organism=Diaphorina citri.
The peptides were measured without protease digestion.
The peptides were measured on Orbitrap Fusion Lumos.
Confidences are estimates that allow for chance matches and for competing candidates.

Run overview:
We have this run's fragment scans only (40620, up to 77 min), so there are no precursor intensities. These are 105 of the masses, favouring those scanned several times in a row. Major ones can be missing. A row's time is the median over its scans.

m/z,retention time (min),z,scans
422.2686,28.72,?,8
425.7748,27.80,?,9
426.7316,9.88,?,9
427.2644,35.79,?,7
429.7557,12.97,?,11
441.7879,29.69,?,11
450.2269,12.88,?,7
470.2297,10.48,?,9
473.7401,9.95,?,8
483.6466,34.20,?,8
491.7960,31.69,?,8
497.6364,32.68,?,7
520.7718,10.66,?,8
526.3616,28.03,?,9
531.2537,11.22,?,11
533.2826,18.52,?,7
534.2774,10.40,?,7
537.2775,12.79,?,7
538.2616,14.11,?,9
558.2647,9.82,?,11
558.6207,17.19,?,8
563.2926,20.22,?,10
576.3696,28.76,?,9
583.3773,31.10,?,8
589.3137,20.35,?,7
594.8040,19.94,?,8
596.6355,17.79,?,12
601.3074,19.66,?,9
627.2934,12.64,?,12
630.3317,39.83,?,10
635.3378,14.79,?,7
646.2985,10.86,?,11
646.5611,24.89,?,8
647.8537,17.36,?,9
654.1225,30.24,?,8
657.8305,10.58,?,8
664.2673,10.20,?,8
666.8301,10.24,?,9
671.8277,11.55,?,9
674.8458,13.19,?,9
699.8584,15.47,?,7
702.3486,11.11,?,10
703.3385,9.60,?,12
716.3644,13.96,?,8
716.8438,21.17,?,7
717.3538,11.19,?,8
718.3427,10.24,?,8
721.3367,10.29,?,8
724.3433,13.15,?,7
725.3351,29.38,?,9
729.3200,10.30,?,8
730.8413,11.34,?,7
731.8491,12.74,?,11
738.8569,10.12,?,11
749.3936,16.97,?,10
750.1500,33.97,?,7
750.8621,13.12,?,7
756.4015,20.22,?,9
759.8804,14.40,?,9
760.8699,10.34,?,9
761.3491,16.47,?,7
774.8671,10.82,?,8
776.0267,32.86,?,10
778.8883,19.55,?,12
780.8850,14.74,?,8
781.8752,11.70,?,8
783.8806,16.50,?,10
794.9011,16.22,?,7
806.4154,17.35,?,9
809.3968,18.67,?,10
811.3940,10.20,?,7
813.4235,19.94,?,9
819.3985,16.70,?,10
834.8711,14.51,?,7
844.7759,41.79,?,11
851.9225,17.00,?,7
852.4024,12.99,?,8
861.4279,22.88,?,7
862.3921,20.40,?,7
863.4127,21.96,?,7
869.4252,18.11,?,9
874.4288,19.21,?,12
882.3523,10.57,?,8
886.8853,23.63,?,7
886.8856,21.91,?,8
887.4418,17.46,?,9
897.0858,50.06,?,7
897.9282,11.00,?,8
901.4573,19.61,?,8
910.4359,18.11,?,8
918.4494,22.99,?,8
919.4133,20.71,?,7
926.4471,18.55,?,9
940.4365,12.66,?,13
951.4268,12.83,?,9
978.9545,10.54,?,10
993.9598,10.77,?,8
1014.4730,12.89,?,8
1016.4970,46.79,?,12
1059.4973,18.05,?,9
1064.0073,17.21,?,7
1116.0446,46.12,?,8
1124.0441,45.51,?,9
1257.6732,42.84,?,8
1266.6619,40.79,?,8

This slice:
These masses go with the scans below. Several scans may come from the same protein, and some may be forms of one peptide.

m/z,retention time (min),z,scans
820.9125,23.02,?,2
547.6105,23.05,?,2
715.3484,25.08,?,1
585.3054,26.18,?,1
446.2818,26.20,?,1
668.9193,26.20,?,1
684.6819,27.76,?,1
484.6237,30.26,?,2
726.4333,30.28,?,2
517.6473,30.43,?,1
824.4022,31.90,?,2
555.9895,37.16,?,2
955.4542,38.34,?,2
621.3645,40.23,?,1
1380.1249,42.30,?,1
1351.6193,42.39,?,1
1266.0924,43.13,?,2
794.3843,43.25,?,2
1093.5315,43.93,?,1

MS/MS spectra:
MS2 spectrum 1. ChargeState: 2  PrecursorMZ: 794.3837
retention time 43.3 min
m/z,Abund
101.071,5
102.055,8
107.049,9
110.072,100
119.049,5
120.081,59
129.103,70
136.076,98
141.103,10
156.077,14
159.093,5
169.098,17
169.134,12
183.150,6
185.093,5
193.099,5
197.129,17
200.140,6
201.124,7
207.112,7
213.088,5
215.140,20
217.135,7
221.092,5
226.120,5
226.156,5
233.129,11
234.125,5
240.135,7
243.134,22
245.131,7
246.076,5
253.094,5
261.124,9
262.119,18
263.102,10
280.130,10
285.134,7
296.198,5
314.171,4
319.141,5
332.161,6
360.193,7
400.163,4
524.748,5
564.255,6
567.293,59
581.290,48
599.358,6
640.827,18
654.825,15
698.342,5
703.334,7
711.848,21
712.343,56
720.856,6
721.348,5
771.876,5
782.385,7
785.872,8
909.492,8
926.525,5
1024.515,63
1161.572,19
Sequence: IELSRFYDHFNF
Posterior probability: 99%
Source protein: IDLSRF-like peptide isoform X1 (LOC103505449, A0A3Q0IK32)
Annotated peaks: 102.06 imm(E) | 110.07 imm(H) | 120.08 imm(F) | 136.08 imm(Y) | 201.12 internal LS | 215.14 a2 | 243.13 b2 | 253.09 internal DH | 262.12 y2-H2O | 263.10 y2-NH3 | 280.13 y2 | 285.13 internal HF | 400.16 internal DHF | 564.26 y4 | 581.29 b9^2 | 599.36 b5 | 654.83 b10^2 | 703.33 b11-NH3^2 | 711.85 b11^2 | 785.87 prec-NH3^2 | 909.49 b7 | 1024.52 b8 | 1161.57 b9

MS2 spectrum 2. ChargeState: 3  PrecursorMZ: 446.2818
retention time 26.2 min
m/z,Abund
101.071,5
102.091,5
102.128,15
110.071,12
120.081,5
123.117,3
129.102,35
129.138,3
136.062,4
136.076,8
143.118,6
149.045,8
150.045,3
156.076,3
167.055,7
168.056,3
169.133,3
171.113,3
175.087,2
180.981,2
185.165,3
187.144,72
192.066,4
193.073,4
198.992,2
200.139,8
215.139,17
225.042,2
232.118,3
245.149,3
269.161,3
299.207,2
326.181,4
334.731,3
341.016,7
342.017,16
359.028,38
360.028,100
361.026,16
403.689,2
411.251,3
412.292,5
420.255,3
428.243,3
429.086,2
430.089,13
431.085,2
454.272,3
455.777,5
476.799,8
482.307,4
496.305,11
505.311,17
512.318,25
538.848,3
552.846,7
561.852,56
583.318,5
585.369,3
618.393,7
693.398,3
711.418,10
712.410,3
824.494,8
Sequence: TLVAKLKEKGHI
Posterior probability: 99%
Source protein: Electron transfer flavoprotein subunit beta (LOC103518880, A0A1S4EMQ4)
Annotated peaks: 110.07 imm(H) | 187.14 a2 | 215.14 b2 | 269.16 y2 | 299.21 internal VAK | 326.18 y3 | 412.29 internal LVAK | 454.27 y4 | 476.80 y8^2 | 512.32 y9^2 | 552.85 y10-H2O^2 | 561.85 y10^2 | 583.32 y5 | 618.39 y11^2 | 693.40 y6-H2O | 711.42 y6 | 824.49 y7

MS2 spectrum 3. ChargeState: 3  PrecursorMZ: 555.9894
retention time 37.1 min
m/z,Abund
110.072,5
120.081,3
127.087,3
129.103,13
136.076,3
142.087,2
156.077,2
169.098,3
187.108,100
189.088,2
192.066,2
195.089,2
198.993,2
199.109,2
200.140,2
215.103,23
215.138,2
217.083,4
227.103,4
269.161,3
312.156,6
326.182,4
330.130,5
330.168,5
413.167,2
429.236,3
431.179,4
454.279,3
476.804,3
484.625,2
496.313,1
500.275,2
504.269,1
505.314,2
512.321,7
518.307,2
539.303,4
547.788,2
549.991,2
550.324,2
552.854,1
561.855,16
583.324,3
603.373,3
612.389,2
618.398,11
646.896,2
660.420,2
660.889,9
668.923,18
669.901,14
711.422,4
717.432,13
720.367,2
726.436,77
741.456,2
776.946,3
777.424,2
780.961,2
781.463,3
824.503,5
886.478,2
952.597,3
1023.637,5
Against scan 2, this peptide measures about 329.12 Da heavier. The peaks in common include scan 2's y4, y5, y6, y7, y8^2, y9^2, y10^2 and y11^2.
Sequence: DVDTLVAKLKEKGHI
Posterior probability: 99%
Source protein: Electron transfer flavoprotein subunit beta (LOC103518880, A0A1S4EMQ4)
Annotated peaks: 110.07 imm(H) | 187.11 a2 | 189.09 internal DT-CO | 195.09 internal GH | 200.14 internal AK | 215.10 b2 | 217.08 internal DT | 269.16 y2 | 312.16 internal DTL-H2O | 326.18 y3 | 330.13 b3 | 330.17 internal DTL | 413.17 b4-H2O | 429.24 internal VDTL | 431.18 b4 | 454.28 y4 | 476.80 y8^2 | 484.63 y13^3 | 512.32 y9^2 | 549.99 prec-H2O^3 | 550.32 prec-H2O^3 M+1 | 552.85 y10-H2O^2 | 561.86 y10^2 | 583.32 y5 | 618.40 y11^2 | 668.92 y12^2 | 711.42 y6 | 717.43 y13-H2O^2 | 726.44 y13^2 | 824.50 y7 | 952.60 y8 | 1023.64 y9

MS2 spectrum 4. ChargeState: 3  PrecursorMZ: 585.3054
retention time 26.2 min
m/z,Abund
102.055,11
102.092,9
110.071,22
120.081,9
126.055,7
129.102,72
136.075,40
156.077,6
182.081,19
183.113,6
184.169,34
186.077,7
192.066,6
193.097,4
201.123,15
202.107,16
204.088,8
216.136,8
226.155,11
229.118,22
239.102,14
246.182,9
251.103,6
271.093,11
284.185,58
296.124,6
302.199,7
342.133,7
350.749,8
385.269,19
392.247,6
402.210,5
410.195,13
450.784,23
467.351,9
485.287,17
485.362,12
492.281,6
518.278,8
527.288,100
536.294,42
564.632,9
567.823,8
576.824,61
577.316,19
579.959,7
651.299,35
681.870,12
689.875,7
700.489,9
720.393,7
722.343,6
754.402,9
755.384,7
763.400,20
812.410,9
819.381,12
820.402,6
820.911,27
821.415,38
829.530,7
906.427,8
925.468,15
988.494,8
Sequence: IDYSKIKSPAPKYED
Posterior probability: 99%
Source protein: Putative mitochondrial NADH dehydrogenase (Ubiquinone) 1 alpha subcomplex (Q0PXZ1)
Annotated peaks: 102.06 imm(E) | 136.08 imm(Y) | 201.12 a2 | 229.12 b2 | 410.20 y7^2 | 492.28 internal YSKI | 651.30 y5 | 681.87 y12^2 | 720.39 b6 | 722.34 y6 | 754.40 y13-H2O^2 | 763.40 y13^2 | 812.41 y14-NH3^2 | 819.38 y7 | 820.91 y14^2 | 821.42 y14^2 M+1 | 906.43 y8

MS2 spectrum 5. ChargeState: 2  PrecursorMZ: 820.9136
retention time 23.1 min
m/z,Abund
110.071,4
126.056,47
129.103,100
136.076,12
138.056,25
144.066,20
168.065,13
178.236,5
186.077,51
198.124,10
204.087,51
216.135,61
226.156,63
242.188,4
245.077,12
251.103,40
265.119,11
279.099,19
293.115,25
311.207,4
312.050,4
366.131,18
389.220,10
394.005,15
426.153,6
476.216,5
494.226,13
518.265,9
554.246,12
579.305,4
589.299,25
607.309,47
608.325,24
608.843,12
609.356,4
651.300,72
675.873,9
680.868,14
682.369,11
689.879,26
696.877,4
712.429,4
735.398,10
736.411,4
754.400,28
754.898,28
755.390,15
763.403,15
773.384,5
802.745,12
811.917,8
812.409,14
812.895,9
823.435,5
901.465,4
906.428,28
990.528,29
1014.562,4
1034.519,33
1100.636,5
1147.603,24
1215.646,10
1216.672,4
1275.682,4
Relative to scan 4, the neutral mass is about 113.08 Da lighter. Shared peaks include that scan's y5, y8 and y13^2. Shifted by that mass: that scan's b6 to 607.31 (b5 here).
Sequence: DYSKIKSPAPKYED
Posterior probability: 99%
Source protein: Putative mitochondrial NADH dehydrogenase (Ubiquinone) 1 alpha subcomplex (Q0PXZ1)
Annotated peaks: 136.08 imm(Y) | 198.12 internal SK-H2O | 216.14 internal SK | 226.16 internal PK | 242.19 internal KI | 245.08 y2-H2O | 251.10 a2 | 265.12 internal YE-CO | 279.10 b2 | 293.12 internal YE | 366.13 b3 | 389.22 internal PKY | 426.15 y3 | 476.22 b4-H2O | 494.23 b4 | 518.27 internal PKYE | 554.25 y4 | 589.30 b5-H2O | 607.31 b5 | 651.30 y5 | 680.87 b12-H2O^2 | 689.88 b12^2 | 735.40 b6 | 754.40 b13^2 | 754.90 b13^2 M+1 | 763.40 y13^2 | 811.92 prec-H2O^2 | 812.41 prec-NH3^2 | 906.43 y8 | 990.53 b9 | 1034.52 y9 | 1147.60 y10 | 1275.68 y11

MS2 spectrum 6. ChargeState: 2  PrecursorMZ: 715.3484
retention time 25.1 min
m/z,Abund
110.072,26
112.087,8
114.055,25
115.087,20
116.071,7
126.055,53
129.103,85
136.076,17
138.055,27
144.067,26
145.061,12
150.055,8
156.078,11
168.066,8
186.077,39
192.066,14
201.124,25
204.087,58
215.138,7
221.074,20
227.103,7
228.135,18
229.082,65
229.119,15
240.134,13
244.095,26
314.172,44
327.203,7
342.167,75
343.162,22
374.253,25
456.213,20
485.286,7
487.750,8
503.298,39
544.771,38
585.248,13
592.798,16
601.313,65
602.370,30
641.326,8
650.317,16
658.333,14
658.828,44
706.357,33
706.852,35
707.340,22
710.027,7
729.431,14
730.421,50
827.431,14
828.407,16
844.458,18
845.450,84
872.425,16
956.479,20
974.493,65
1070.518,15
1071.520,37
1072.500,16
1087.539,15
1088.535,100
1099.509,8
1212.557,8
Sequence: (ac)-ADLNEDQVERAK
Posterior probability: 99%
Source protein: Myosin light chain alkali (LOC103508000, A0A1S3CZ62)
Annotated peaks: 112.09 imm(R-NH3) | 114.06 b1 | 129.10 y1-H2O | 201.12 y2-NH3 | 228.14 internal LN | 229.08 b2 | 229.12 internal DL | 244.10 internal NE | 314.17 a3 | 342.17 b3 | 343.16 internal DLN | 374.25 y3 | 456.21 b4 | 485.29 y4-H2O | 487.75 y8^2 | 503.30 y4 | 544.77 y9^2 | 585.25 b5 | 592.80 y10-NH3^2 | 601.31 y10^2 | 602.37 y5 | 650.32 y11-NH3^2 | 658.83 y11^2 | 730.42 y6 | 827.43 y7-H2O | 845.45 y7 | 956.48 y8-H2O | 974.49 y8 | 1070.52 y9-H2O | 1071.52 y9-NH3 | 1088.54 y9 | 1212.56 b10

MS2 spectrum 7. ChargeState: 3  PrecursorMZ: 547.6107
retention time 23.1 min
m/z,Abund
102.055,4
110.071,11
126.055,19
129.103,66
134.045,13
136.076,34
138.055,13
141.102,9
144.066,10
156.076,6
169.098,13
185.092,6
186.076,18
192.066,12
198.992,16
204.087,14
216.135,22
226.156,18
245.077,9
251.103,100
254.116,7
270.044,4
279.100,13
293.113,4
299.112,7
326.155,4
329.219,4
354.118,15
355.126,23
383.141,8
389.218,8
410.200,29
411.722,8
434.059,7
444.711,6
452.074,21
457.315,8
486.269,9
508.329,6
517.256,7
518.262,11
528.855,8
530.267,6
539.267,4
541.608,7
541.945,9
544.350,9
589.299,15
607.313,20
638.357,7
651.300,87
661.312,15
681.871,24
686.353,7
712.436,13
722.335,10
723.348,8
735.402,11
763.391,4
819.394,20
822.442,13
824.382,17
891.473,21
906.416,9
Same neutral mass as scan 5, in a different charge state and at about the same time. Shared peaks include that scan's b2, b5, b6, y5, y8 and y13^2.
Sequence: DYSKIKSPAPKYED
Posterior probability: 99%
Source protein: Putative mitochondrial NADH dehydrogenase (Ubiquinone) 1 alpha subcomplex (Q0PXZ1)
Annotated peaks: 102.06 imm(E) | 134.05 y1 | 136.08 imm(Y) | 141.10 internal PA-CO | 169.10 internal PA | 185.09 internal SP | 216.14 internal SK | 226.16 internal PK | 245.08 y2-H2O | 251.10 a2 | 279.10 b2 | 293.11 internal YE | 326.16 y5^2 | 329.22 internal SKI | 389.22 internal PKY | 410.20 y7^2 | 411.72 b7^2 | 444.71 y8-H2O^2 | 457.32 internal SKIK | 518.26 internal PKYE | 541.61 prec-H2O^3 | 541.95 prec-NH3^3 | 589.30 b5-H2O | 607.31 b5 | 638.36 y11^2 | 651.30 y5 | 681.87 y12^2 | 686.35 internal PAPKYE | 722.34 y6 | 735.40 b6 | 763.39 y13^2 | 819.39 y7 | 822.44 b7 | 906.42 y8

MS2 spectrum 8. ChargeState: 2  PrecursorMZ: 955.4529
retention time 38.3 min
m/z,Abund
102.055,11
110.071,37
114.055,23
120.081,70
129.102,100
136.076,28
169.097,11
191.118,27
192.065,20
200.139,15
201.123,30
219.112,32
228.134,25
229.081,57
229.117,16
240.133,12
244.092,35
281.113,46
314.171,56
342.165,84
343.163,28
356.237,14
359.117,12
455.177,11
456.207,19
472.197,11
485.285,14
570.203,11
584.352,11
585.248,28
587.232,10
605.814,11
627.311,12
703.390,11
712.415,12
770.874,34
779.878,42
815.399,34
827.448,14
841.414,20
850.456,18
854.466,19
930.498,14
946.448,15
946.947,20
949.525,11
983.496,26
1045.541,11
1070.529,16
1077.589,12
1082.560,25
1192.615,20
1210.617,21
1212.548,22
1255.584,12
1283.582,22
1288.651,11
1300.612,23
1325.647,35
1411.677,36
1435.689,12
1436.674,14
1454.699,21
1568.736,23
Against scan 6, the neutral mass is about 480.21 Da heavier. Shared peaks include scan 6's b1, b2, b3, b4, b5 and b10. Moved by the same mass: scan 6's y4 to 983.50 (y8 here), y5 to 1082.56 (y9 here), y6 to 1210.62 (y10 here), y7 to 1325.65 (y11 here), y8 to 1454.70 (y12 here).
Sequence: (ac)-ADLNEDQVERAKFAFD
Posterior probability: 99%
Source protein: Myosin light chain alkali (LOC103508000, A0A1S3CZ62)
Annotated peaks: 102.06 imm(E) | 114.06 b1 | 120.08 imm(F) | 191.12 internal FA-CO | 200.14 internal AK | 201.12 internal DL-CO | 219.11 internal FA | 228.13 internal LN | 229.08 b2 | 229.12 internal DL | 244.09 internal NE | 281.11 y2 | 314.17 a3 | 342.17 b3 | 343.16 internal DLN | 356.24 internal RAK | 359.12 internal NED | 456.21 b4 | 485.29 internal ERAK | 585.25 b5 | 605.81 y10^2 | 627.31 y5 | 770.87 b13-H2O^2 | 779.88 b13^2 | 815.40 b14^2 | 841.41 y14^2 | 946.45 prec-H2O^2 | 946.95 prec-NH3^2 | 983.50 y8 | 1082.56 y9 | 1192.62 y10-H2O | 1210.62 y10 | 1212.55 b10 | 1255.58 a11 | 1283.58 b11 | 1325.65 y11 | 1411.68 b12 | 1436.67 y12-H2O | 1454.70 y12 | 1568.74 y13

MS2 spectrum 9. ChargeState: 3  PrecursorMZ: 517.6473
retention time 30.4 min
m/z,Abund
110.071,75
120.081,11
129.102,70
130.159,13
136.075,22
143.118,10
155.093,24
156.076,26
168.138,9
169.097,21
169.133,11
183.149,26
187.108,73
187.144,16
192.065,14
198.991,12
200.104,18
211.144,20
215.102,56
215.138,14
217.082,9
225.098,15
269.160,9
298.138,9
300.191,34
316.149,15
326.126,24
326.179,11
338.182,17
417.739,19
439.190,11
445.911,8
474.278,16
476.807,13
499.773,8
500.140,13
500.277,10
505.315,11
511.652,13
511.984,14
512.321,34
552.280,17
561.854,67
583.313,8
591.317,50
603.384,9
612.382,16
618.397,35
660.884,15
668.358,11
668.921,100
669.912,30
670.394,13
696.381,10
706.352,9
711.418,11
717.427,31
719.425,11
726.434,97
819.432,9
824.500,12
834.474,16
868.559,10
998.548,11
Relative to scan 3, this peptide measures about 115.03 Da lighter. Recurring here: that scan's y6, y7, y8^2, y9^2, y10^2, y11^2, y12^2 and y13^2. Moved by the same mass: scan 3's b3 to 215.10 (b2 here), b4 to 316.15 (b3 here).
Sequence: VDTLVAKLKEKGHI
Posterior probability: 99%
Source protein: Electron transfer flavoprotein subunit beta (LOC103518880, A0A1S4EMQ4)
Annotated peaks: 110.07 imm(H) | 187.11 a2 | 187.14 internal TL-CO | 215.10 b2 | 215.14 internal TL | 217.08 internal DT | 269.16 y2 | 298.14 b3-H2O | 316.15 b3 | 326.18 y3 | 476.81 y8^2 | 511.65 prec-H2O^3 | 511.98 prec-H2O^3 M+1 | 512.32 y9^2 | 561.85 y10^2 | 583.31 y5 | 618.40 y11^2 | 668.92 y12^2 | 711.42 y6 | 717.43 y13-H2O^2 | 726.43 y13^2 | 824.50 y7

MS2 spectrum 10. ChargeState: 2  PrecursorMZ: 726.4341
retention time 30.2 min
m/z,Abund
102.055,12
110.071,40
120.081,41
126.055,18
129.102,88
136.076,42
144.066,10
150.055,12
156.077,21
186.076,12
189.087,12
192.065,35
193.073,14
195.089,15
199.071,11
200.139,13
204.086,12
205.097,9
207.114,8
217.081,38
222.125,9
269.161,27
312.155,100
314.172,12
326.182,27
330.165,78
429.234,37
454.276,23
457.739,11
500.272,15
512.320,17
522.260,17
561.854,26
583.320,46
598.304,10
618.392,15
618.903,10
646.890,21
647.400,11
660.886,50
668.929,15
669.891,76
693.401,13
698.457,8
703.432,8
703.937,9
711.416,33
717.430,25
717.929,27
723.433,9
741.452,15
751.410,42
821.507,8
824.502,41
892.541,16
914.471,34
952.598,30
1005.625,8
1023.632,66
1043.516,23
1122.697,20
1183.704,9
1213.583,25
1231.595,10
Compared with scan 9, the neutral mass is about 99.07 Da lighter. Shared peaks include scan 9's y2, y3, y5, y6, y7, y9^2, y10^2 and y11^2. Shifted by that mass: that scan's b3 to 217.08 (b2 here).
Sequence: DTLVAKLKEKGHI
Posterior probability: 99%
Source protein: Electron transfer flavoprotein subunit beta (LOC103518880, A0A1S4EMQ4)
Annotated peaks: 102.06 imm(E) | 110.07 imm(H) | 189.09 a2 | 195.09 internal GH | 199.07 b2-H2O | 200.14 internal AK | 217.08 b2 | 269.16 y2 | 312.16 b3-H2O | 326.18 y3 | 330.17 b3 | 429.23 b4 | 454.28 y4 | 500.27 b5 | 512.32 y9^2 | 561.85 y10^2 | 583.32 y5 | 618.39 y11^2 | 660.89 b12^2 | 693.40 y6-H2O | 711.42 y6 | 717.43 prec-H2O^2 | 717.93 prec-H2O^2 M+1 | 723.43 b7-H2O | 741.45 b7 | 824.50 y7 | 952.60 y8 | 1005.63 y9-H2O | 1023.63 y9 | 1122.70 y10 | 1183.70 b11

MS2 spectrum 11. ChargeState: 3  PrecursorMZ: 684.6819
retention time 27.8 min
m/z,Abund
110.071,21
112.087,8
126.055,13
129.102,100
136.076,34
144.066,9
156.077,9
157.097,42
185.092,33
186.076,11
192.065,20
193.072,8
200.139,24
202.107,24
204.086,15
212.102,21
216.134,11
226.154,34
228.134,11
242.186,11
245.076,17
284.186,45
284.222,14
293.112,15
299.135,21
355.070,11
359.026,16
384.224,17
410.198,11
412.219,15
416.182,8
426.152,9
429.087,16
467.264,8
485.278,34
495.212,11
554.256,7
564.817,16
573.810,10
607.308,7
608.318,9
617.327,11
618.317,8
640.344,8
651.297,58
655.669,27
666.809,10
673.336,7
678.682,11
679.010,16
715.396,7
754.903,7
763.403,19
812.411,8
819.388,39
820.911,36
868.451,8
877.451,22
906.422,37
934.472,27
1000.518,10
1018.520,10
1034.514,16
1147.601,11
Compared with scan 4, the neutral mass is about 298.13 Da heavier. Recurring here: scan 4's y5, y7, y7^2, y8, y13^2 and y14^2. Shifted by that mass: that scan's b6 to 1018.52 (b9 here).
Sequence: SPNIDYSKIKSPAPKYED
Posterior probability: 99%
Source protein: Putative mitochondrial NADH dehydrogenase (Ubiquinone) 1 alpha subcomplex (Q0PXZ1)
Annotated peaks: 136.08 imm(Y) | 157.10 a2 | 185.09 b2 | 200.14 internal NI-CO | 212.10 internal PN | 216.13 internal SK | 226.15 internal PK | 228.13 internal NI | 242.19 internal KI | 245.08 y2-H2O | 293.11 internal YE | 299.14 b3 | 384.22 a4 | 410.20 y7^2 | 412.22 b4 | 426.15 y3 | 573.81 b10^2 | 608.32 b11-H2O^2 | 617.33 b11^2 | 651.30 y5 | 655.67 y17^3 | 678.68 prec-H2O^3 | 679.01 prec-NH3^3 | 763.40 y13^2 | 819.39 y7 | 820.91 y14^2 | 868.45 y15-H2O^2 | 877.45 y15^2 | 906.42 y8 | 934.47 y16^2 | 1000.52 b9-H2O | 1018.52 b9 | 1034.51 y9 | 1147.60 y10

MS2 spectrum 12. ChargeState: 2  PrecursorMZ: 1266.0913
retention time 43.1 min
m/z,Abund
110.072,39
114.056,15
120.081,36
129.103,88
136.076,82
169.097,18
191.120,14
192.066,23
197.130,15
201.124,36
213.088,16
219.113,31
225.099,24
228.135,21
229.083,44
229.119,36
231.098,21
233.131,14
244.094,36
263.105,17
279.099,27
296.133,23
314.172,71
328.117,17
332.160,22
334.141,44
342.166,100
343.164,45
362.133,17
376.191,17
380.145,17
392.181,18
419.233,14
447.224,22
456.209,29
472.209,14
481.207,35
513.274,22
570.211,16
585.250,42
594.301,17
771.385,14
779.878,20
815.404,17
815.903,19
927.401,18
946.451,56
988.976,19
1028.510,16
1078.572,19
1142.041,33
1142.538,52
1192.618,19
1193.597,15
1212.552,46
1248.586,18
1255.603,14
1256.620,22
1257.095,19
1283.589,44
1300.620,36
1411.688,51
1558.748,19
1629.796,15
Relative to scan 8, this peptide measures about 621.28 Da heavier. Recurring here: scan 8's b3, b4, b5, b10, b11, b12, b13^2 and b14^2. Shifted by that mass: scan 8's y5 to 1248.59 (y10 here).
Sequence: (ac)-ADLNEDQVERAKFAFDIYDTE
Posterior probability: 90%
Source protein: Myosin light chain alkali (LOC103508000, A0A1S3CZ62)
Annotated peaks: 114.06 b1 | 120.08 imm(F) | 136.08 imm(Y) | 191.12 internal FA-CO | 201.12 internal DL-CO | 219.11 internal FA | 228.14 internal LN | 229.08 b2 | 229.12 internal DL | 231.10 y2-H2O | 244.09 internal NE | 263.11 internal FD | 279.10 internal YD | 314.17 a3 | 334.14 internal AFD | 342.17 b3 | 343.16 internal DLN | 362.13 internal YDT-H2O | 380.15 internal YDT | 392.18 internal DIY | 447.22 internal AFDI | 456.21 b4 | 472.21 internal DLNE | 481.21 internal FAFD | 585.25 b5 | 779.88 b13^2 | 815.40 b14^2 | 815.90 b14^2 M+1 | 927.40 b8 | 946.45 b16^2 | 1142.04 b19^2 | 1142.54 b19^2 M+1 | 1212.55 b10 | 1248.59 y10 | 1257.10 prec-H2O^2 | 1283.59 b11 | 1411.69 b12 | 1558.75 b13 | 1629.80 b14

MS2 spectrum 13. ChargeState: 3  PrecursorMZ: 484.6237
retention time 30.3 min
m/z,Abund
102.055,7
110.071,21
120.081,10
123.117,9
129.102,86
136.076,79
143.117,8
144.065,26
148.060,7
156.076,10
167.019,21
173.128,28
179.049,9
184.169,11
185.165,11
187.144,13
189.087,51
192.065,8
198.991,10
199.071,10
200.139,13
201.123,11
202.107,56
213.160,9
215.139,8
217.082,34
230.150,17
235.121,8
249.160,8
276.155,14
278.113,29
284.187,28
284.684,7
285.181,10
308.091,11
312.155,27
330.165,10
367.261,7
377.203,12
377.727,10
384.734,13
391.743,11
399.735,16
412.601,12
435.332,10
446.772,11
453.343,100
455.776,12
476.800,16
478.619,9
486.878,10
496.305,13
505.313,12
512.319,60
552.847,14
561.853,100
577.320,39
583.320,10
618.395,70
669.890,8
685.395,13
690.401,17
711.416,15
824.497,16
The same neutral mass as scan 10, at another charge and at about the same time. Shared peaks include that scan's b2, b3, y5, y6, y7, y9^2, y10^2 and y11^2.
Sequence: DTLVAKLKEKGHI
Posterior probability: 99%
Source protein: Electron transfer flavoprotein subunit beta (LOC103518880, A0A1S4EMQ4)
Annotated peaks: 102.06 imm(E) | 110.07 imm(H) | 189.09 a2 | 199.07 b2-H2O | 217.08 b2 | 312.16 b3-H2O | 330.17 b3 | 412.60 y11^3 | 476.80 y8^2 | 478.62 prec-H2O^3 | 512.32 y9^2 | 552.85 y10-H2O^2 | 561.85 y10^2 | 583.32 y5 | 618.40 y11^2 | 711.42 y6 | 824.50 y7

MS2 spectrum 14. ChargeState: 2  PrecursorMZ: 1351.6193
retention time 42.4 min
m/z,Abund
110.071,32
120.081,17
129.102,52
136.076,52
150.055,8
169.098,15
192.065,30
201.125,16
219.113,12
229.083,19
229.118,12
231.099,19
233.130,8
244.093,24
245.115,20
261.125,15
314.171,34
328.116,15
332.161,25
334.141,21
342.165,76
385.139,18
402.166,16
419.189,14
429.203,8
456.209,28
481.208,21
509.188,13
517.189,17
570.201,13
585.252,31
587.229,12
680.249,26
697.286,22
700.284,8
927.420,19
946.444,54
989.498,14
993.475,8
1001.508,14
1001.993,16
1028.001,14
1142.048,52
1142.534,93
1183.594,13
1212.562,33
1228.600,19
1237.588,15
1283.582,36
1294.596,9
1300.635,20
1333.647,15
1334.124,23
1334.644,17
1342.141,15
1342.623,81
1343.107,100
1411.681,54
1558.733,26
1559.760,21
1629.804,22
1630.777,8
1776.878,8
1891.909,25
Relative to scan 12, this peptide measures about 171.06 Da heavier. The peaks in common include scan 12's b8, b10, b11, b12, b13, b14, b16^2 and b19^2.
Sequence: (ac)-ADLNEDQVERAKFAFDIYDTEGN
Posterior probability: 98%
Source protein: Myosin light chain alkali (LOC103508000, A0A1S3CZ62)
Annotated peaks: 120.08 imm(F) | 136.08 imm(Y) | 201.13 internal DL-CO | 219.11 internal FA | 229.08 b2 | 229.12 internal DL | 231.10 internal TE | 244.09 internal NE | 314.17 a3 | 334.14 internal AFD | 342.17 b3 | 402.17 y4-H2O | 456.21 b4 | 509.19 internal YDTE | 517.19 y5-H2O | 585.25 b5 | 680.25 y6-H2O | 700.28 b6 | 927.42 b8 | 946.44 b16^2 | 993.48 y17-NH3^2 | 1001.99 y17^2 | 1142.05 b19^2 | 1212.56 b10 | 1228.60 y21-H2O^2 | 1237.59 y21^2 | 1283.58 b11 | 1342.62 prec-H2O^2 | 1343.11 prec-NH3^2 | 1411.68 b12 | 1558.73 b13 | 1629.80 b14 | 1776.88 b15 | 1891.91 b16

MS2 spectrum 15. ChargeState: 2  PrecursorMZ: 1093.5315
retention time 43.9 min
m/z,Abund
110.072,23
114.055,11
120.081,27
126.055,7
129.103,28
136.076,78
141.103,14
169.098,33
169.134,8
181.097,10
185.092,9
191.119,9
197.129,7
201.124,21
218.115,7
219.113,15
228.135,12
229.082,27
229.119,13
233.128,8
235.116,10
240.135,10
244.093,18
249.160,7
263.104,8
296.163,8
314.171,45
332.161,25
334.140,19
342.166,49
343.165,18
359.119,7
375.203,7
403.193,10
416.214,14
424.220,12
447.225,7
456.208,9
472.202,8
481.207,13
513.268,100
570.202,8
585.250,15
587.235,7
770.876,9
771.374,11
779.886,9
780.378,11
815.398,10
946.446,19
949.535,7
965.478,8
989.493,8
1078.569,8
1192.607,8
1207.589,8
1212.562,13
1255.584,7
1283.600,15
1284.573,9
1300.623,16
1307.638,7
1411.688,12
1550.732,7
Relative to scan 8, this peptide measures about 276.16 Da heavier. Shared peaks include that scan's b3, b4, b5, b10, b11, b12, b13^2 and b14^2.
Sequence: (ac)-ADLNEDQVERAKFAFDIY
Posterior probability: 80%
Source protein: Myosin light chain alkali (LOC103508000, A0A1S3CZ62), if the peptide is right
Annotated peaks: 114.06 b1 | 120.08 imm(F) | 136.08 imm(Y) | 229.08 b2 | 314.17 a3 | 334.14 internal AFD | 342.17 b3 | 359.12 internal NED | 447.23 internal AFDI | 456.21 b4 | 472.20 internal DLNE | 481.21 internal FAFD | 585.25 b5 | 770.88 b13-H2O^2 | 771.37 b13-NH3^2 | 779.89 b13^2 | 815.40 b14^2 | 946.45 b16^2 | 1212.56 b10 | 1283.60 b11 | 1411.69 b12

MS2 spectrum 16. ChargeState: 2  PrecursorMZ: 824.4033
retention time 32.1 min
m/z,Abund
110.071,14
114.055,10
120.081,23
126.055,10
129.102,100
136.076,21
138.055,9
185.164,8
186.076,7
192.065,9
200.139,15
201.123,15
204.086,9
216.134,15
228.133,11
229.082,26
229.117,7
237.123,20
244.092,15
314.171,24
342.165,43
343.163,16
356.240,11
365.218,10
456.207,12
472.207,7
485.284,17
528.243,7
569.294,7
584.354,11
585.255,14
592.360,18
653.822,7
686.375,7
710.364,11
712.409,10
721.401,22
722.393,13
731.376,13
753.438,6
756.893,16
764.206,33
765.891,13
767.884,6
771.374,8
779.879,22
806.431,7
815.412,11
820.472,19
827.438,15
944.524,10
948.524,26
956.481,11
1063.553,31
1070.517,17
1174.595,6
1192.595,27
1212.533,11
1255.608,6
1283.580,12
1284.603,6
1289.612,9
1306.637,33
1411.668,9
Against scan 6, this peptide measures about 218.11 Da heavier. Recurring here: that scan's b1, b2, b3, b4 and b5. Shifted by that mass: scan 6's y3 to 592.36 (y5 here), y4 to 721.40 (y6 here), y5 to 820.47 (y7 here), y6 to 948.52 (y8 here), y7 to 1063.55 (y9 here).
Sequence: (ac)-ADLNEDQVERAKFA
Posterior probability: 99%
Source protein: Myosin light chain alkali (LOC103508000, A0A1S3CZ62)
Annotated peaks: 114.06 b1 | 120.08 imm(F) | 200.14 internal AK | 201.12 internal DL-CO | 228.13 internal LN | 229.08 b2 | 229.12 internal DL | 237.12 y2 | 244.09 internal NE | 314.17 a3 | 342.17 b3 | 343.16 internal DLN | 356.24 internal RAK | 365.22 y3 | 456.21 b4 | 472.21 internal DLNE | 485.28 internal ERAK | 585.26 b5 | 592.36 y5 | 653.82 y11^2 | 710.36 y12^2 | 721.40 y6 | 767.88 y13^2 | 771.37 b13-NH3^2 | 779.88 b13^2 | 820.47 y7 | 948.52 y8 | 1063.55 y9 | 1174.60 y10-H2O | 1192.60 y10 | 1283.58 b11 | 1289.61 y11-NH3 | 1306.64 y11 | 1411.67 b12

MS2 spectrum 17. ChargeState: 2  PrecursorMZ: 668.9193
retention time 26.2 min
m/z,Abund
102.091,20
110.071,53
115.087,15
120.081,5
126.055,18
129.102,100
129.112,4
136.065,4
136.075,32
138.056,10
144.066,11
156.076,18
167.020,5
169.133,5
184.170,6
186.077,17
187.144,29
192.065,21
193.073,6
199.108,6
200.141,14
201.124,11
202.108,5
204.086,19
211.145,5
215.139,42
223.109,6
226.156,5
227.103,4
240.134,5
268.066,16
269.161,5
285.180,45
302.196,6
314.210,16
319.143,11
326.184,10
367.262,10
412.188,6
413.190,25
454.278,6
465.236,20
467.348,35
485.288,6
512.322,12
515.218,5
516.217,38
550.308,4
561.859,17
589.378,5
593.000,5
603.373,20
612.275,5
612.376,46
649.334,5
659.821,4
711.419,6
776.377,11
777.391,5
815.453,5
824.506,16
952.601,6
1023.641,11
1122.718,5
The same neutral mass as scan 2, in a different charge state and at about the same time. The peaks in common include scan 2's b2, y2, y3, y4, y6, y7, y9^2 and y10^2.
Sequence: TLVAKLKEKGHI
Posterior probability: 99%
Source protein: Electron transfer flavoprotein subunit beta (LOC103518880, A0A1S4EMQ4)
Annotated peaks: 110.07 imm(H) | 187.14 a2 | 215.14 b2 | 269.16 y2 | 314.21 b3 | 326.18 y3 | 454.28 y4 | 512.32 y9^2 | 561.86 y10^2 | 603.37 b11^2 | 711.42 y6 | 824.51 y7 | 952.60 y8 | 1023.64 y9 | 1122.72 y10

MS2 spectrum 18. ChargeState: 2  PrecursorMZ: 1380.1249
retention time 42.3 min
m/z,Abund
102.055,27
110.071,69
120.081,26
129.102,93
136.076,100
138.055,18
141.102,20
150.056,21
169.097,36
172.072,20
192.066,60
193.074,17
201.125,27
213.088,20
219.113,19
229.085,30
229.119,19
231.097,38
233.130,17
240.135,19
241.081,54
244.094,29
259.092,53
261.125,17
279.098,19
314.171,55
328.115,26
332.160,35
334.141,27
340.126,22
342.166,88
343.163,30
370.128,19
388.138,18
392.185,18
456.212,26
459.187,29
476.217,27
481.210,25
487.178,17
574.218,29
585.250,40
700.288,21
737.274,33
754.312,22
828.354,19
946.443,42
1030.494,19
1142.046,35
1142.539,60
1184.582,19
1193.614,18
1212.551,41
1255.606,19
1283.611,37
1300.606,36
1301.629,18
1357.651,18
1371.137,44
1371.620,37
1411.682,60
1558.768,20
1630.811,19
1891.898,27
Relative to scan 14, this peptide measures about 57.01 Da heavier. Recurring here: scan 14's b5, b6, b10, b11, b12, b16, b16^2 and b19^2. Moved by the same mass, divided by the ion's charge: scan 14's y17^2 to 1030.49 (y18^2 here).
Sequence: (ac)-ADLNEDQVERAKFAFDIYDTEGNG
Posterior probability: 90%
Source protein: Myosin light chain alkali (LOC103508000, A0A1S3CZ62)
Annotated peaks: 102.06 imm(E) | 120.08 imm(F) | 136.08 imm(Y) | 172.07 y2-H2O | 201.13 internal DL-CO | 213.09 internal TE-H2O | 219.11 internal FA | 229.09 b2 | 229.12 internal DL | 231.10 internal TE | 244.09 internal NE | 279.10 internal YD | 314.17 a3 | 334.14 internal AFD | 342.17 b3 | 343.16 internal DLN | 392.19 internal DIY | 456.21 b4 | 459.19 y5-H2O | 481.21 internal FAFD | 487.18 internal NEDQ | 574.22 y6-H2O | 585.25 b5 | 700.29 b6 | 737.27 y7-H2O | 828.35 b7 | 946.44 b16^2 | 1030.49 y18^2 | 1142.05 b19^2 | 1142.54 b19^2 M+1 | 1212.55 b10 | 1255.61 a11 | 1283.61 b11 | 1371.14 prec-H2O^2 | 1371.62 prec-NH3^2 | 1411.68 b12 | 1558.77 b13 | 1891.90 b16

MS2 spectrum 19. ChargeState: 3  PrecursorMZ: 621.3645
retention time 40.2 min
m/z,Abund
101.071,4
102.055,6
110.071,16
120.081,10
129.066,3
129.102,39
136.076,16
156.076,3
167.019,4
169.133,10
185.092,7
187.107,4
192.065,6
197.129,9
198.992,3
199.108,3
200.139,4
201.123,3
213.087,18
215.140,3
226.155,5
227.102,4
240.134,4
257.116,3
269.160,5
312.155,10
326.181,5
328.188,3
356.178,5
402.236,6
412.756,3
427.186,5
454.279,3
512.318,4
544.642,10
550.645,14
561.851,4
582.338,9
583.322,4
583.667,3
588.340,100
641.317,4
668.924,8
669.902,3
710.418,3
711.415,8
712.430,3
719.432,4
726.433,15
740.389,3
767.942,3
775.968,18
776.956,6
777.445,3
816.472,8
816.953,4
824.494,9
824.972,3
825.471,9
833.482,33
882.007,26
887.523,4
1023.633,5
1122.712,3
Relative to scan 3, this peptide measures about 196.13 Da heavier. Recurring here: that scan's y5, y6, y7, y9, y9^2, y10^2, y12^2 and y13^2.
Sequence: VPDVDTLVAKLKEKGHI
Posterior probability: 99%
Source protein: Electron transfer flavoprotein subunit beta (LOC103518880, A0A1S4EMQ4)
Annotated peaks: 102.06 imm(E) | 110.07 imm(H) | 169.13 a2 | 197.13 b2 | 269.16 y2 | 312.16 b3 | 326.18 y3 | 412.76 y7^2 | 427.19 internal PDVD | 454.28 y4 | 512.32 y9^2 | 561.85 y10^2 | 583.32 y5 | 588.34 y16^3 | 641.32 internal PDVDTL | 668.92 y12^2 | 711.42 y6 | 726.43 y13^2 | 740.39 b7 | 775.97 y14^2 | 824.49 y7 | 824.97 y15-NH3^2 | 833.48 y15^2 | 882.01 y16^2 | 1023.63 y9 | 1122.71 y10

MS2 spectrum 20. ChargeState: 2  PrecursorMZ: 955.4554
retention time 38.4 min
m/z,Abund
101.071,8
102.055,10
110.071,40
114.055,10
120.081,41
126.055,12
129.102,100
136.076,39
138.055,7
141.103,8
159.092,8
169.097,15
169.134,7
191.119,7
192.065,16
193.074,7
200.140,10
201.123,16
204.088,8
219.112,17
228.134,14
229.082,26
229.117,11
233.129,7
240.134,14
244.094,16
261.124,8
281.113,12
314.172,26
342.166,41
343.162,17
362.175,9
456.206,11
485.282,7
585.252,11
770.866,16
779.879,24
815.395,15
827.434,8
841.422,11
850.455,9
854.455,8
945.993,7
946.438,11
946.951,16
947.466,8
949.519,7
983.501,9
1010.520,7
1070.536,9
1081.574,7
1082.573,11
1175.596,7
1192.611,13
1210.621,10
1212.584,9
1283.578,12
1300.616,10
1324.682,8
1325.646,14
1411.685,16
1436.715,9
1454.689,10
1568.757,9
The same precursor as scan 8 and at about the same time. The peaks in common include scan 8's b14^2, y2, y8, y9, y10, y11, y12 and y14^2.
Sequence: (ac)-ADLNEDQVERAKFAFD
Posterior probability: 99%
Source protein: Myosin light chain alkali (LOC103508000, A0A1S3CZ62)
Annotated peaks: 101.07 imm(Q) | 102.06 imm(E) | 114.06 b1 | 120.08 imm(F) | 191.12 internal FA-CO | 200.14 internal AK | 201.12 internal DL-CO | 219.11 internal FA | 228.13 internal LN | 229.08 b2 | 229.12 internal DL | 244.09 internal NE | 281.11 y2 | 314.17 a3 | 342.17 b3 | 343.16 internal DLN | 456.21 b4 | 485.28 internal ERAK | 585.25 b5 | 770.87 b13-H2O^2 | 779.88 b13^2 | 815.40 b14^2 | 841.42 y14^2 | 854.46 y7 | 946.44 prec-H2O^2 | 983.50 y8 | 1082.57 y9 | 1192.61 y10-H2O | 1210.62 y10 | 1283.58 b11 | 1325.65 y11 | 1411.69 b12 | 1454.69 y12

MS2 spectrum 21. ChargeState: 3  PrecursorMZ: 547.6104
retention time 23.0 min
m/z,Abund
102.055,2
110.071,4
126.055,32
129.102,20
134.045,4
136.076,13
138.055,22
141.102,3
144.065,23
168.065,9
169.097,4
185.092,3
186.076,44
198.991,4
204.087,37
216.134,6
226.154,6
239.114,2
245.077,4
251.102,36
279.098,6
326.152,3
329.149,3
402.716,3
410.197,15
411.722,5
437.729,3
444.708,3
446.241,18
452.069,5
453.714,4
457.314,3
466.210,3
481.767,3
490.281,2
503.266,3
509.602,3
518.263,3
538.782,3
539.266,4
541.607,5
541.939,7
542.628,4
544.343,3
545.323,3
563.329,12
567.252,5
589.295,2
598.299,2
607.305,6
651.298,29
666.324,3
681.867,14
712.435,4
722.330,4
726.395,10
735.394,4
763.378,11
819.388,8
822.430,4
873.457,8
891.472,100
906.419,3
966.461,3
The same precursor as scan 7 and at about the same time. The peaks in common include scan 7's y1, y5, y5^2, y6, y7, y7^2, y8 and y12^2.
Sequence: DYSKIKSPAPKYED
Posterior probability: 99%
Source protein: Putative mitochondrial NADH dehydrogenase (Ubiquinone) 1 alpha subcomplex (Q0PXZ1)
Annotated peaks: 102.06 imm(E) | 134.05 y1 | 136.08 imm(Y) | 245.08 y2-H2O | 251.10 a2 | 279.10 b2 | 326.15 y5^2 | 402.72 b7-H2O^2 | 410.20 y7^2 | 411.72 b7^2 | 444.71 y8-H2O^2 | 453.71 y8^2 | 457.31 internal SKIK | 518.26 internal PKYE | 541.61 prec-H2O^3 | 541.94 prec-NH3^3 | 589.30 b5-H2O | 607.31 b5 | 651.30 y5 | 681.87 y12^2 | 722.33 y6 | 819.39 y7 | 822.43 b7 | 906.42 y8

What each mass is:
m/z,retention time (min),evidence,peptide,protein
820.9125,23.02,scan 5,DYSKIKSPAPKYED,Putative mitochondrial NADH dehydrogenase (Ubiquinone) 1 alpha subcomplex (Q0PXZ1)
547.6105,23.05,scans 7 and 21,DYSKIKSPAPKYED,Putative mitochondrial NADH dehydrogenase (Ubiquinone) 1 alpha subcomplex (Q0PXZ1)
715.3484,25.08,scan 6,(ac)-ADLNEDQVERAK,Myosin light chain alkali (A0A1S3CZ62)
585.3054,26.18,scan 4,IDYSKIKSPAPKYED,Putative mitochondrial NADH dehydrogenase (Ubiquinone) 1 alpha subcomplex (Q0PXZ1)
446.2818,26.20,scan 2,TLVAKLKEKGHI,Electron transfer flavoprotein subunit beta (A0A1S4EMQ4)
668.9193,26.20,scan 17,TLVAKLKEKGHI,Electron transfer flavoprotein subunit beta (A0A1S4EMQ4)
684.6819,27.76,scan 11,SPNIDYSKIKSPAPKYED,Putative mitochondrial NADH dehydrogenase (Ubiquinone) 1 alpha subcomplex (Q0PXZ1)
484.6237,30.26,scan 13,DTLVAKLKEKGHI,Electron transfer flavoprotein subunit beta (A0A1S4EMQ4)
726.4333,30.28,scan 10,DTLVAKLKEKGHI,Electron transfer flavoprotein subunit beta (A0A1S4EMQ4)
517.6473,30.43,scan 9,VDTLVAKLKEKGHI,Electron transfer flavoprotein subunit beta (A0A1S4EMQ4)
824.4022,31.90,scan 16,(ac)-ADLNEDQVERAKFA,Myosin light chain alkali (A0A1S3CZ62)
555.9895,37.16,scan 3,DVDTLVAKLKEKGHI,Electron transfer flavoprotein subunit beta (A0A1S4EMQ4)
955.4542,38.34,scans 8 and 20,(ac)-ADLNEDQVERAKFAFD,Myosin light chain alkali (A0A1S3CZ62)
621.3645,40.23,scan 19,VPDVDTLVAKLKEKGHI,Electron transfer flavoprotein subunit beta (A0A1S4EMQ4)
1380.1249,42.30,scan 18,(ac)-ADLNEDQVERAKFAFDIYDTEGNG,Myosin light chain alkali (A0A1S3CZ62)
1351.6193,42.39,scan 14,(ac)-ADLNEDQVERAKFAFDIYDTEGN,Myosin light chain alkali (A0A1S3CZ62)
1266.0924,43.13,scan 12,(ac)-ADLNEDQVERAKFAFDIYDTE,Myosin light chain alkali (A0A1S3CZ62)
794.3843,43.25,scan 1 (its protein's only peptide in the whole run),IELSRFYDHFNF,IDLSRF-like peptide isoform X1 (A0A3Q0IK32) (rests on one peptide)
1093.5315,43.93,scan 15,(ac)-ADLNEDQVERAKFAFDIY (uncertain),"Myosin light chain alkali (A0A1S3CZ62), if the peptide is right"

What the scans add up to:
- Scans 2, 3, 9, 10, 13, 17 and 19: 5 peptides of Electron transfer flavoprotein subunit beta (LOC103518880, A0A1S4EMQ4). These scans cover residues 87-103 of its 103 residues.
- Scans 4, 5, 7, 11 and 21: 3 peptides of Putative mitochondrial NADH dehydrogenase (Ubiquinone) 1 alpha subcomplex (Q0PXZ1). These scans cover residues 67-84 of its 84 residues.
- Scans 6, 8, 12, 14, 16, 18 and 20: 6 peptides of Myosin light chain alkali (LOC103508000, A0A1S3CZ62). These scans cover residues 2-25 of its 157 residues. Scan 15 may belong here too.